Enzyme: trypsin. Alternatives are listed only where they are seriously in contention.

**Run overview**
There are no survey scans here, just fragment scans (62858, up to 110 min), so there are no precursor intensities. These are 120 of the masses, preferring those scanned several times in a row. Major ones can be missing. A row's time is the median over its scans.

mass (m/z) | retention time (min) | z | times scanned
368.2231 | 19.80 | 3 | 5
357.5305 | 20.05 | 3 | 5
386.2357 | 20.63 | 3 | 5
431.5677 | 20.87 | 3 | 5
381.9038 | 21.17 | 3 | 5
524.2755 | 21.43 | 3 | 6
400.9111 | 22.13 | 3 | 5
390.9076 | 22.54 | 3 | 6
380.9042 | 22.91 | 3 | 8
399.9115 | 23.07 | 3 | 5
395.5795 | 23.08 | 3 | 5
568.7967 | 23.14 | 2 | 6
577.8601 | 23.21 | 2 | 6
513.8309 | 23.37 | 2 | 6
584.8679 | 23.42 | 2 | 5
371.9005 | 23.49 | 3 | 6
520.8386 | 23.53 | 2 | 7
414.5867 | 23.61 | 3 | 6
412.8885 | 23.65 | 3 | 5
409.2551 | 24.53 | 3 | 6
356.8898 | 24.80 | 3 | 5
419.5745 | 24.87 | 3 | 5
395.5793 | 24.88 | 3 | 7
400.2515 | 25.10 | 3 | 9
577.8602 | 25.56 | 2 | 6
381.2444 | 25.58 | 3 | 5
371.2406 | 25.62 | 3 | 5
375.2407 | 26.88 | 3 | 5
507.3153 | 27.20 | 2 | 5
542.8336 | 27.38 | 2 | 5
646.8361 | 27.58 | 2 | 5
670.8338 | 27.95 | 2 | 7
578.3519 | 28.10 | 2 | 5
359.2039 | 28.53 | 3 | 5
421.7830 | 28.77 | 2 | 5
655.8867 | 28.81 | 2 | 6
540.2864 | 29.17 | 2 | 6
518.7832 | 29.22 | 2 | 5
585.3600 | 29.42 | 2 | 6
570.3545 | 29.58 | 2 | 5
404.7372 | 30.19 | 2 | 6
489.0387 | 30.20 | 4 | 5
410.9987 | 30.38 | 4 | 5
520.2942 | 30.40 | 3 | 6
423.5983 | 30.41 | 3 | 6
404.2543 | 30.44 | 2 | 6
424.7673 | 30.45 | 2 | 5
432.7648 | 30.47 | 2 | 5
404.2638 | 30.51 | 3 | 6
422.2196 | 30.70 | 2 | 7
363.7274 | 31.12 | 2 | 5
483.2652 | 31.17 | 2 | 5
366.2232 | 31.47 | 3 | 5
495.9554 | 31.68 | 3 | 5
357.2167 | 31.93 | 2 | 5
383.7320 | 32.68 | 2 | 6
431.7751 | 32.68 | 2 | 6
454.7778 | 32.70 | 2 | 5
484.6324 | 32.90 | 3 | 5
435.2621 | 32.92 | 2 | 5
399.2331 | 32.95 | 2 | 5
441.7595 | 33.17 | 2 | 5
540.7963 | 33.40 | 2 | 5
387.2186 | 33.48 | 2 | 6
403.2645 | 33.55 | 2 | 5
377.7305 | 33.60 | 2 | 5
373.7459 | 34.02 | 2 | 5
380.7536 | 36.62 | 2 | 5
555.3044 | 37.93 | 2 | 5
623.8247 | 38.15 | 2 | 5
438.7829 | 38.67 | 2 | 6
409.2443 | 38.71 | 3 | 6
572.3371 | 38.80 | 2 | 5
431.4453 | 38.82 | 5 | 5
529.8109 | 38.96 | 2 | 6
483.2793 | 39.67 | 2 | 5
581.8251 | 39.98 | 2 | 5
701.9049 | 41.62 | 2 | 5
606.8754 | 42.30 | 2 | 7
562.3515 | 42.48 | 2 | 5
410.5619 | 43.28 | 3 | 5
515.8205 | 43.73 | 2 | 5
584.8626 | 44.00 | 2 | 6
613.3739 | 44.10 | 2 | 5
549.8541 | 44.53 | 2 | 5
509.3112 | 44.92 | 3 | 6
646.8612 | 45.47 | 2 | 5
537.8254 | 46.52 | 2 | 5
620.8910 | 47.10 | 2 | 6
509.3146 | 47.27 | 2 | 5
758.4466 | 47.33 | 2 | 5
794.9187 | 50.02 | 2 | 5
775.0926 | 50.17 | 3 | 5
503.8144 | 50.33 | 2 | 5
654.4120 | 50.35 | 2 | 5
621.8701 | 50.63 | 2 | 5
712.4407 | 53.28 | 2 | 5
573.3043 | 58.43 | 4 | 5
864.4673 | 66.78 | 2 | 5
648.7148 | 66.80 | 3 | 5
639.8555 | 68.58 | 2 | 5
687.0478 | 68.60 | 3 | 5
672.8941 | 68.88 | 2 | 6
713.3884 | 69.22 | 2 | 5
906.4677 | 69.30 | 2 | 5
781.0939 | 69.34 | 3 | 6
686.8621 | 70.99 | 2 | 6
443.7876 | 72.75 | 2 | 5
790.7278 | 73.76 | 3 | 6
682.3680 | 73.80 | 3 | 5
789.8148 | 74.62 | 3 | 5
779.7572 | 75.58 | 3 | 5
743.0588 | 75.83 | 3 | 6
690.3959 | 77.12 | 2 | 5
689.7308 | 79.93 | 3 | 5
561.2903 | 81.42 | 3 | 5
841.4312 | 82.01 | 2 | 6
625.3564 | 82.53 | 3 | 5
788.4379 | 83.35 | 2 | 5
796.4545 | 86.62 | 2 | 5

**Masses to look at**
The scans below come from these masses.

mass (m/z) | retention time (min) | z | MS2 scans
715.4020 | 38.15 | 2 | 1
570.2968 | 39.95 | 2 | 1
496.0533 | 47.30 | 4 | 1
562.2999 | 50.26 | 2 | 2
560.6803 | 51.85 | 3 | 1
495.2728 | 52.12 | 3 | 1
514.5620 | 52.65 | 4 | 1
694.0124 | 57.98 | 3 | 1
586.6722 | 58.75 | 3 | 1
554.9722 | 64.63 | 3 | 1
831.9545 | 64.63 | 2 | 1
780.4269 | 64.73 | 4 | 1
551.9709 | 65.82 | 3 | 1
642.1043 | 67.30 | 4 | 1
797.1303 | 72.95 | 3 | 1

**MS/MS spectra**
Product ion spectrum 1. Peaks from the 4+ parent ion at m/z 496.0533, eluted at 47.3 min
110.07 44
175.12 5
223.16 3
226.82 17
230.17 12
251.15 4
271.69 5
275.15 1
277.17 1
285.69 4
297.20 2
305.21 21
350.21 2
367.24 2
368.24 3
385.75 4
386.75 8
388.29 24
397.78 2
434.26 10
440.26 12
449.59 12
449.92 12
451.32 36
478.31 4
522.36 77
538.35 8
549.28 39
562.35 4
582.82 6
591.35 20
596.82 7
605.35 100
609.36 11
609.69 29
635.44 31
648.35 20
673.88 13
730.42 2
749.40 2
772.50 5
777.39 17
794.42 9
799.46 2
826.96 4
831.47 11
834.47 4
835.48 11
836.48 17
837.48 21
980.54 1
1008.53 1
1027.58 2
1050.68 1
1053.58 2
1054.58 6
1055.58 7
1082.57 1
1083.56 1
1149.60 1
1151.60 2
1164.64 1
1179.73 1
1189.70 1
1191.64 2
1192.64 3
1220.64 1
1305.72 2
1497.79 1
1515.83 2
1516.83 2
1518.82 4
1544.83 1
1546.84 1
Ranking:
* (+304.21)-EDVEK(+304.21)HLAK(+304.21) (prob. 0.99)
Marked peaks: immonium H = 110.07; internal HL-CO = 223.16; internal HL = 251.15; intact tag = 305.21; y4++ = 386.75; b1 = 434.26; b6+++ = 449.59; b6+++ M+1 = 449.92; y1 = 451.32; y7+++ = 478.31; y2 = 522.36; b2 = 549.28; internal EK(+304.21) = 562.35; b5++ = 605.35; y3 = 635.44; b3 = 648.35; b6++ = 673.88; b7++ = 730.42; a4 = 749.40; y4 = 772.50; b4 = 777.39

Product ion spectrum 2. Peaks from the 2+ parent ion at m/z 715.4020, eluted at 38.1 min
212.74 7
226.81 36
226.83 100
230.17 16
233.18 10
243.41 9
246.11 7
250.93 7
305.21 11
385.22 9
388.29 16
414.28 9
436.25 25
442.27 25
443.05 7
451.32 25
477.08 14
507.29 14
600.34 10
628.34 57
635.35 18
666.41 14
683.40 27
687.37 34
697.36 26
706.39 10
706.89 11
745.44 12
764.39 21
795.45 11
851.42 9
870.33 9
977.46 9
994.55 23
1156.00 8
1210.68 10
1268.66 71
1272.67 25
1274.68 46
Ranking:
* (+304.21)-MAQESQK(+304.21) (prob. 0.99)
Marked peaks: intact tag = 305.21; b1 = 436.25; y1 = 451.32; b2 = 507.29; b3 = 635.35; y3 = 666.41; precursor-H2O++ = 706.39; precursor-NH3++ = 706.89; b4 = 764.39; y4 = 795.45; b5 = 851.42; y6 = 994.55

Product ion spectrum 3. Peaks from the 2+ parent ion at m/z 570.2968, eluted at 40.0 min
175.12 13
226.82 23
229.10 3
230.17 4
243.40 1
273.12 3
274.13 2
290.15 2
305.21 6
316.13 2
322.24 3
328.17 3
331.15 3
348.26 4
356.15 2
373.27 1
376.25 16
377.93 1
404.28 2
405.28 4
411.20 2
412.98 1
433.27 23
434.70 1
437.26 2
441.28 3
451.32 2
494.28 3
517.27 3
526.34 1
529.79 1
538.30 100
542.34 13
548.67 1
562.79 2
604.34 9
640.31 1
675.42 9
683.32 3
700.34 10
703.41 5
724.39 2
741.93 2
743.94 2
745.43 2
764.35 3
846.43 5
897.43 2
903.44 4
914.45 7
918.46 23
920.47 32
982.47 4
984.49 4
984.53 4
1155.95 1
Ranking:
* (+304.21)-APMVM(+15.99)DR (prob. 0.90)
Marked peaks: y1 = 175.12; y2-NH3 = 273.12; y2 = 290.15; intact tag = 305.21; a1 = 348.26; b1 = 376.25; precursor-CH4SO++ = 538.30; b3 = 604.34; a4 = 675.42; y6-CH4SO = 700.34; b4 = 703.41; y6 = 764.35

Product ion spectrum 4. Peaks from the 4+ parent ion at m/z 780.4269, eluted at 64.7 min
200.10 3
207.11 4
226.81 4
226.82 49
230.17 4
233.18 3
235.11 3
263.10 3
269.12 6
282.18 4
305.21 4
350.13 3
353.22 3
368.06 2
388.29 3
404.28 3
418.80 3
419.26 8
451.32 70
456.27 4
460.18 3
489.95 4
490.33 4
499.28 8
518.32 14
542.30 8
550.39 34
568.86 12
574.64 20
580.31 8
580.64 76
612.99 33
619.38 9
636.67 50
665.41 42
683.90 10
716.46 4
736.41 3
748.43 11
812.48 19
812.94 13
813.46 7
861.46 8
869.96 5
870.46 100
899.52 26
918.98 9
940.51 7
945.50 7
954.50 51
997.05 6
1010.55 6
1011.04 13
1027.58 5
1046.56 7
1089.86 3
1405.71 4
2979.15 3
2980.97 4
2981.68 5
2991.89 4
Ranking:
* (+304.21)-VK(+304.21)YHTEEEDPALAQSFDVK(+304.21) (prob. 0.99)
Marked peaks: internal AQ = 200.10; internal SF-CO = 207.11; internal SF = 235.11; internal FD = 263.10; internal PAL = 282.18; intact tag = 305.21; internal SFD = 350.13; internal PALA = 353.22; b1 = 404.28; b2++ = 418.80; y1 = 451.32; b6+++ = 456.27; b7+++ = 499.28; b8+++ = 542.30; y2 = 550.39; b4++ = 568.86; b9+++ = 580.64; b10+++ = 612.99; b5++ = 619.38; b11+++ = 636.67; y3 = 665.41; b6++ = 683.90; b7++ = 748.43; y4 = 812.48; b8++ = 812.94; b9-H2O++ = 861.46; b9++ = 870.46; y5 = 899.52; b10++ = 918.98; b11-H2O++ = 945.50; b11++ = 954.50; y6-NH3 = 1010.55; b12++ = 1011.04; y6 = 1027.58; b13++ = 1046.56

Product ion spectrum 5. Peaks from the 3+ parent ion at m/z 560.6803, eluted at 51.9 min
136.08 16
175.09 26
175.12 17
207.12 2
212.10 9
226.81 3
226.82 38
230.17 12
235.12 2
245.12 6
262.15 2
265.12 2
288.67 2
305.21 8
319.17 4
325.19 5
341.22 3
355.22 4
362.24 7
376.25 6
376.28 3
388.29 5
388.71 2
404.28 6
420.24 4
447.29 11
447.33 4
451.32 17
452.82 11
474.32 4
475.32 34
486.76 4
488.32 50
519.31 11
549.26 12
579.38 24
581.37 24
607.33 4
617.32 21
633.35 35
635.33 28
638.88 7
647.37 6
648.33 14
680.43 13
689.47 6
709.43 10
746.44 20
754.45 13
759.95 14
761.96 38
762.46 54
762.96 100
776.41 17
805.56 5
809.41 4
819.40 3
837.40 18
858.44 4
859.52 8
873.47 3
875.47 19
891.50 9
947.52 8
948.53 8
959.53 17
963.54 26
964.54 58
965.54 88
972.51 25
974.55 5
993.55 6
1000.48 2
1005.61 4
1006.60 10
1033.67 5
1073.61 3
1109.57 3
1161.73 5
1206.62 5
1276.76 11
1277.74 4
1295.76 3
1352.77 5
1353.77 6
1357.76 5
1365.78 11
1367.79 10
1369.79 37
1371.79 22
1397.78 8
Ranking:
* (+304.21)-VDGAEVVVK(+304.21)R (prob. 0.90)
Marked peaks: y1 = 175.12; intact tag = 305.21; b1 = 404.28; y5++ = 452.82; b2 = 519.31; y8++ = 581.37; y9++ = 638.88; b4 = 647.37; y3-NH3 = 689.47; b5 = 776.41; y4 = 805.56; b7 = 974.55; y6 = 1033.67; b8 = 1073.61; y8 = 1161.73; y9 = 1276.76
Probably mixed in: (+304.21)-GIPHPNIVTESGR [z=3] - y3 = 319.17; b2 = 475.32; y5 = 549.26; y6 = 648.33; b4 = 709.43; y9 = 972.51; y10 = 1109.57; y11 = 1206.62

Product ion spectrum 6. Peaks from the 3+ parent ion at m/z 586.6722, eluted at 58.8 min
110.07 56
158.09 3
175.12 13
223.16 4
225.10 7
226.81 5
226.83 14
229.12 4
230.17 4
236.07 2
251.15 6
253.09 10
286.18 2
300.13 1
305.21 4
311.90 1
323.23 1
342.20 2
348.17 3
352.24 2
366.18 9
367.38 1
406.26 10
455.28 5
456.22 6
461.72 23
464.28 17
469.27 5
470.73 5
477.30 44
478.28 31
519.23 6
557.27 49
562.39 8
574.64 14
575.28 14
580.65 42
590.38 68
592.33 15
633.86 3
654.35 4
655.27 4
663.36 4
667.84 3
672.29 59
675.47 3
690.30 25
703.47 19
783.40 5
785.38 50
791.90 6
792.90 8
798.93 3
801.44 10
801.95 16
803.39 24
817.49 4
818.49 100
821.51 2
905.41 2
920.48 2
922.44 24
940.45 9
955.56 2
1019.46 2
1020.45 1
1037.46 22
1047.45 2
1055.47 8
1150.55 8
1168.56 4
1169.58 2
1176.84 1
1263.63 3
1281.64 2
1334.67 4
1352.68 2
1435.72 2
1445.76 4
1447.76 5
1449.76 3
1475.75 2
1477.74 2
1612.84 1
Ranking: unidentified

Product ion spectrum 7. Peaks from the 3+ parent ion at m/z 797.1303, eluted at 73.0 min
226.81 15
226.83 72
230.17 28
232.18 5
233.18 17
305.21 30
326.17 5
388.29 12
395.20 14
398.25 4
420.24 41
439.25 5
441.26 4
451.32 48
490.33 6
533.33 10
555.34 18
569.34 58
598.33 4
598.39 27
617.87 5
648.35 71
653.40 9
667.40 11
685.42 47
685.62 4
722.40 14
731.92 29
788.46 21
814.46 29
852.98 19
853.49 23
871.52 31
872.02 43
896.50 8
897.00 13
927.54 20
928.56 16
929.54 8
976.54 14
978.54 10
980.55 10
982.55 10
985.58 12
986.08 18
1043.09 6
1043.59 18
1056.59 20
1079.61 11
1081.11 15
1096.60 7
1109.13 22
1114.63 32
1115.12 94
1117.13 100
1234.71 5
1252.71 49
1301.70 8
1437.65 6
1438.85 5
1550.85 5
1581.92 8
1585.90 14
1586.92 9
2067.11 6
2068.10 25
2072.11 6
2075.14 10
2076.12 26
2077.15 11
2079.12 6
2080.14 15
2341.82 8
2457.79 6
Ranking:
* (+304.21)-DLDGK(+304.21)PVELESFK(+304.21) (prob. 0.99)
Marked peaks: intact tag = 305.21; internal PVE = 326.17; b1 = 420.24; internal PVEL = 439.25; y1 = 451.32; b2 = 533.33; b5++ = 569.34; y2 = 598.39; b6++ = 617.87; b3 = 648.35; b7++ = 667.40; y3 = 685.42; b8++ = 731.92; b9++ = 788.46; y4 = 814.46; b10++ = 852.98; b10++ M+1 = 853.49; y10++ = 871.52; y10++ M+1 = 872.02; b11++ = 896.50; b11++ M+1 = 897.00; y5 = 927.54; y12++ = 985.58; y12++ M+1 = 986.08; y6 = 1056.59; y8 = 1252.71

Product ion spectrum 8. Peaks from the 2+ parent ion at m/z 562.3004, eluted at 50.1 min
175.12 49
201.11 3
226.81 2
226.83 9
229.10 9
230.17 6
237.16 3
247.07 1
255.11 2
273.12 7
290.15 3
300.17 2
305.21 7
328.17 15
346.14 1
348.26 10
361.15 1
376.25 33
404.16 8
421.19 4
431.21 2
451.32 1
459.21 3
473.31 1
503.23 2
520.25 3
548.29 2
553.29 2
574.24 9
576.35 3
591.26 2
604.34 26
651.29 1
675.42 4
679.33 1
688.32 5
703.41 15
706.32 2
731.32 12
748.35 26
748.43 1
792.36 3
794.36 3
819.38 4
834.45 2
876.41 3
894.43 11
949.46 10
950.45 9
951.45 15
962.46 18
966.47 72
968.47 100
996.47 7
Compared with scan 3, the neutral mass is about 15.99 Da lighter. Shared peaks include scan 3's b1, b3, b4, y1 and y2. Shifted by that mass: scan 3's y6 to 748.35.
Ranking:
* (+304.21)-APMVMDR (prob. 0.99)
Marked peaks: y1 = 175.12; y2-NH3 = 273.12; y2 = 290.15; intact tag = 305.21; internal PMV = 328.17; internal VMD = 346.14; a1 = 348.26; b1 = 376.25; y3-NH3 = 404.16; y3 = 421.19; internal PMVM = 459.21; b2 = 473.31; y4-NH3 = 503.23; y4 = 520.25; precursor-H2O++ = 553.29; internal PMVMD = 574.24; a3 = 576.35; b3 = 604.34; y5 = 651.29; a4 = 675.42; b4 = 703.41; y6-NH3 = 731.32; y6 = 748.35; b5 = 834.45

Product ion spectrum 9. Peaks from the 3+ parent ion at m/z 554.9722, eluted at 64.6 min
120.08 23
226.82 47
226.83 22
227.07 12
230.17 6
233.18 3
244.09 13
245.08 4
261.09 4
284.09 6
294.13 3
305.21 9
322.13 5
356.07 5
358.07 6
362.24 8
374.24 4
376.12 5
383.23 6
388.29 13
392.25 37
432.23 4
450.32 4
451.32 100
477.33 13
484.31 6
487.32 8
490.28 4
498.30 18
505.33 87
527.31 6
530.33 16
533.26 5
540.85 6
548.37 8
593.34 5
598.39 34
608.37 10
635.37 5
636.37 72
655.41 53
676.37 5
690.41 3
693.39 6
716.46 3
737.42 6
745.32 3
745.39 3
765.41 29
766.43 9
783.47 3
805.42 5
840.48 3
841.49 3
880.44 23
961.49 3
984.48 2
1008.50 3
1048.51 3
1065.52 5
Ranking:
* (+304.21)-SLMEDQGFK(+304.21) (prob. 0.99)
Marked peaks: immonium F = 120.08; internal ED-H2O = 227.07; internal DQ = 244.09; internal ED = 245.08; internal ME = 261.09; intact tag = 305.21; internal MED = 376.12; b1 = 392.25; y1 = 451.32; a2 = 477.33; b2-H2O = 487.32; b2 = 505.33; y2 = 598.39; a3 = 608.37; b3 = 636.37; y3 = 655.41; a4 = 737.42; b4 = 765.41; y4-NH3 = 766.43; y4 = 783.47; b5 = 880.44; b6 = 1008.50; b7 = 1065.52

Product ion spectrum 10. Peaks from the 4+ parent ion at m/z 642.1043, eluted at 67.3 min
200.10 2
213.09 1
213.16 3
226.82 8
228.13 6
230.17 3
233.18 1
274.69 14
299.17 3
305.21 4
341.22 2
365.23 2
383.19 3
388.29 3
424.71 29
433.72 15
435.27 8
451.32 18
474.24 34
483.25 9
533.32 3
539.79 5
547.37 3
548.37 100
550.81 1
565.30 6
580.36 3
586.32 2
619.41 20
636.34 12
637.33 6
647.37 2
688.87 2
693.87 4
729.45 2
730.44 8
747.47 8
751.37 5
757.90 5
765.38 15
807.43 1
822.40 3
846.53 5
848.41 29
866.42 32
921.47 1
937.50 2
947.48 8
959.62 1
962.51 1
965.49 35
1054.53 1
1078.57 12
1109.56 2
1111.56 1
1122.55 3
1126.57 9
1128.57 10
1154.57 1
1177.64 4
Ranking:
* (+304.21)-GLAGRPDEASQQVLGAMEK(+304.21) (prob. 0.90)
Marked peaks: intact tag = 305.21; y1 = 451.32; b8++ = 550.81; y2 = 580.36; b9++ = 586.32; b11++ = 693.87; b12++ = 757.90; b13++ = 807.43
Probably mixed in: (+304.21)-MEAETVIVQAPK(+304.21) [z=3] - y2 = 548.37; b2 = 565.30; y3 = 619.41; b3 = 636.34; y4 = 747.47; b4 = 765.38; y5 = 846.53; b5 = 866.42; y6 = 959.62; b6 = 965.49; b7 = 1078.57; b8 = 1177.64

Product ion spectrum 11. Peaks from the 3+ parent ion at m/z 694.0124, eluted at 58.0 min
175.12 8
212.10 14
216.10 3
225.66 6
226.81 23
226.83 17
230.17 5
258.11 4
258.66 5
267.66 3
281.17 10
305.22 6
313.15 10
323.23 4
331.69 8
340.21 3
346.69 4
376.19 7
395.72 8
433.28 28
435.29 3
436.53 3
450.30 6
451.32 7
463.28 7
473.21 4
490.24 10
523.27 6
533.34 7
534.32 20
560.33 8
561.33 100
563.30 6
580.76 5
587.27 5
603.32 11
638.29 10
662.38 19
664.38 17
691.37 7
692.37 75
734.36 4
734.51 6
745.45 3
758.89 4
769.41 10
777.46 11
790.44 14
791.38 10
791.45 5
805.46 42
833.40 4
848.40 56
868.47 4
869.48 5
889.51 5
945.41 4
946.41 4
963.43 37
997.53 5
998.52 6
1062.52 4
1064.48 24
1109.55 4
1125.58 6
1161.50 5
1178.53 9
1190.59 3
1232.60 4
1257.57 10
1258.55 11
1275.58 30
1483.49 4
Ranking:
* (+304.21)-QQMLPNTN(+0.98)GGMLNSNR (prob. 0.99)
Marked peaks: y1 = 175.12; internal PN = 212.10; internal NT = 216.10; intact tag = 305.22; internal PNT = 313.15; y3 = 376.19; b1 = 433.28; y4-NH3 = 473.21; y4 = 490.24; a2 = 533.34; b2 = 561.33; y11-H2O++ = 580.76; y5 = 603.32; y12++ = 638.29; a3 = 664.38; b3 = 692.37; y6 = 734.36; a4 = 777.46; y7 = 791.38; b4 = 805.46; y8 = 848.40; y9-H2O = 945.41; y9-NH3 = 946.41; y9 = 963.43; y10 = 1064.48; y11-NH3 = 1161.50; y11 = 1178.53; y12-H2O = 1257.57; y12-NH3 = 1258.55; y12 = 1275.58

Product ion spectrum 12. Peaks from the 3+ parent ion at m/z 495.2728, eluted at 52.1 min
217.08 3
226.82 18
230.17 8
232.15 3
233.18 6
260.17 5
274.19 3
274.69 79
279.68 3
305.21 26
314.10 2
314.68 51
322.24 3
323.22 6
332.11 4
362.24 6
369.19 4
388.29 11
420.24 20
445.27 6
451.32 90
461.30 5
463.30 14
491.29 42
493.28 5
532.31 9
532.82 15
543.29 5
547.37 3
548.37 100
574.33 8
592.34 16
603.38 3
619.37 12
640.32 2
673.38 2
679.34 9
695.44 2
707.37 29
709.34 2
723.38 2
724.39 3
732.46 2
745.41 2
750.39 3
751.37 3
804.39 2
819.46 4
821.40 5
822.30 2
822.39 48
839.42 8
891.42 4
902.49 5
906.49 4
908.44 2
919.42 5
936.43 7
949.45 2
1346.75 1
Ranking:
* (+304.21)-WTDDNPK(+304.21) (prob. 0.98)
Marked peaks: internal TD = 217.08; y2++ = 274.69; intact tag = 305.21; internal TDD-H2O = 314.10; internal TDD = 332.11; y1 = 451.32; a1 = 463.30; b1 = 491.29; y2 = 548.37; b2-H2O = 574.33; b2 = 592.34; b3 = 707.37; b4-H2O = 804.39; b4 = 822.39; a5 = 908.44; b5-NH3 = 919.42; b5 = 936.43

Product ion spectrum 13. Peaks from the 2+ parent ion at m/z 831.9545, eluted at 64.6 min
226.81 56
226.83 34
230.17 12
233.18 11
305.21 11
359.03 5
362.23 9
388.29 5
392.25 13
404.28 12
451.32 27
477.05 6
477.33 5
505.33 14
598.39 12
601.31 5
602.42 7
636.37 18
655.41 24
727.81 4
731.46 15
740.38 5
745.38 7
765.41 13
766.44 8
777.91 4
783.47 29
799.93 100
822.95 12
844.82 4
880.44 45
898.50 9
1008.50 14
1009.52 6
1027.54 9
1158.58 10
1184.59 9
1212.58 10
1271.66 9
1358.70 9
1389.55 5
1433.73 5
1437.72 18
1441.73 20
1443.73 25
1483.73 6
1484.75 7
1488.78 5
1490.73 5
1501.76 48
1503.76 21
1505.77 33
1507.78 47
The same neutral mass as scan 9, in a different charge state and at about the same time. Recurring here: scan 9's b3, b4, b5, b6, y1, y2, y3 and y4.
Ranking:
* (+304.21)-SLMEDQGFK(+304.21) (prob. 0.99)
Marked peaks: intact tag = 305.21; b1 = 392.25; y1 = 451.32; a2 = 477.33; b2 = 505.33; y2 = 598.39; b3 = 636.37; y3 = 655.41; b4 = 765.41; y4-NH3 = 766.44; y4 = 783.47; precursor-H2O++ = 822.95; b5 = 880.44; y5 = 898.50; b6 = 1008.50; y6 = 1027.54; y7 = 1158.58; a8 = 1184.59; b8 = 1212.58; y8 = 1271.66

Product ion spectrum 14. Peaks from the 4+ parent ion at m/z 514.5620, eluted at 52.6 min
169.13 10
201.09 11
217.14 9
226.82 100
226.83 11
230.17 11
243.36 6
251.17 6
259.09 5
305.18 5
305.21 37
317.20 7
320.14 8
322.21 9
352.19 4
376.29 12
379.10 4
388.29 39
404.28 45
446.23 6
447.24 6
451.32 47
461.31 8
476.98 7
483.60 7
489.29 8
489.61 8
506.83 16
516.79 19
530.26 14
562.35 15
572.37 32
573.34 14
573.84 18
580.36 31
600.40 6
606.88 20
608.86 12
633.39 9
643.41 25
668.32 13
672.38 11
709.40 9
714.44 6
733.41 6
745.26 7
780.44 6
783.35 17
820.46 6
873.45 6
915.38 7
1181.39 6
Ranking:
* (+304.21)-VPAAAEK(+304.21)AEEK(+304.21) (prob. 0.99)
Marked peaks: intact tag = 305.21; a1 = 376.29; b1 = 404.28; y1 = 451.32; y2-H2O = 562.35; b3 = 572.37; y2 = 580.36; y5++ = 606.88; internal AEK(+304.21) = 633.39; b4 = 643.41; y3 = 709.40; b5 = 714.44; y4 = 780.44

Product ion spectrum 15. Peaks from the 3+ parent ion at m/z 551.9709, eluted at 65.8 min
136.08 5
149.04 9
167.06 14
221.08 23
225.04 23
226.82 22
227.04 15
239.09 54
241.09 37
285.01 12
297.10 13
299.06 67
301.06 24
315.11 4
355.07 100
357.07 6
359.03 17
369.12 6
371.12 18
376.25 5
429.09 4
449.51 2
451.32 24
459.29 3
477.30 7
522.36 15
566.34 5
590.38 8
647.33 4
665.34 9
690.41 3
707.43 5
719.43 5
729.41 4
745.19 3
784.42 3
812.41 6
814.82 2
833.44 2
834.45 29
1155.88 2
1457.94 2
Ranking:
* (+304.21)-ADSSFLYDK(+304.21) (prob. 0.90)
Marked peaks: immonium Y = 136.08; b1 = 376.25; y1 = 451.32; y2 = 566.34; b4-H2O = 647.33; b4 = 665.34; y3 = 729.41; a5 = 784.42; b5 = 812.41

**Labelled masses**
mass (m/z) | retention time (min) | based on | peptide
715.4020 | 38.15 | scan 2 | (+304.21)-MAQESQK(+304.21)
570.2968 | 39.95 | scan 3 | (+304.21)-APMVM(+15.99)DR
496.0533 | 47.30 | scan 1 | (+304.21)-EDVEK(+304.21)HLAK(+304.21)
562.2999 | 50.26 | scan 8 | (+304.21)-APMVMDR
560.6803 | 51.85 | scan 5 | (+304.21)-VDGAEVVVK(+304.21)R
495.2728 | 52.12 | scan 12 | (+304.21)-WTDDNPK(+304.21)
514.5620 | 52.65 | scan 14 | (+304.21)-VPAAAEK(+304.21)AEEK(+304.21)
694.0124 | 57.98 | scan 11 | (+304.21)-QQMLPNTN(+0.98)GGMLNSNR
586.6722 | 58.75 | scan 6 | not assigned
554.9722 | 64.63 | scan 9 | (+304.21)-SLMEDQGFK(+304.21)
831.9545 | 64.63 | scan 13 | (+304.21)-SLMEDQGFK(+304.21)
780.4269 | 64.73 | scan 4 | (+304.21)-VK(+304.21)YHTEEEDPALAQSFDVK(+304.21)
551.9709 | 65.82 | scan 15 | (+304.21)-ADSSFLYDK(+304.21)
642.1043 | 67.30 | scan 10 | (+304.21)-GLAGRPDEASQQVLGAMEK(+304.21)
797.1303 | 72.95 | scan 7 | (+304.21)-DLDGK(+304.21)PVELESFK(+304.21)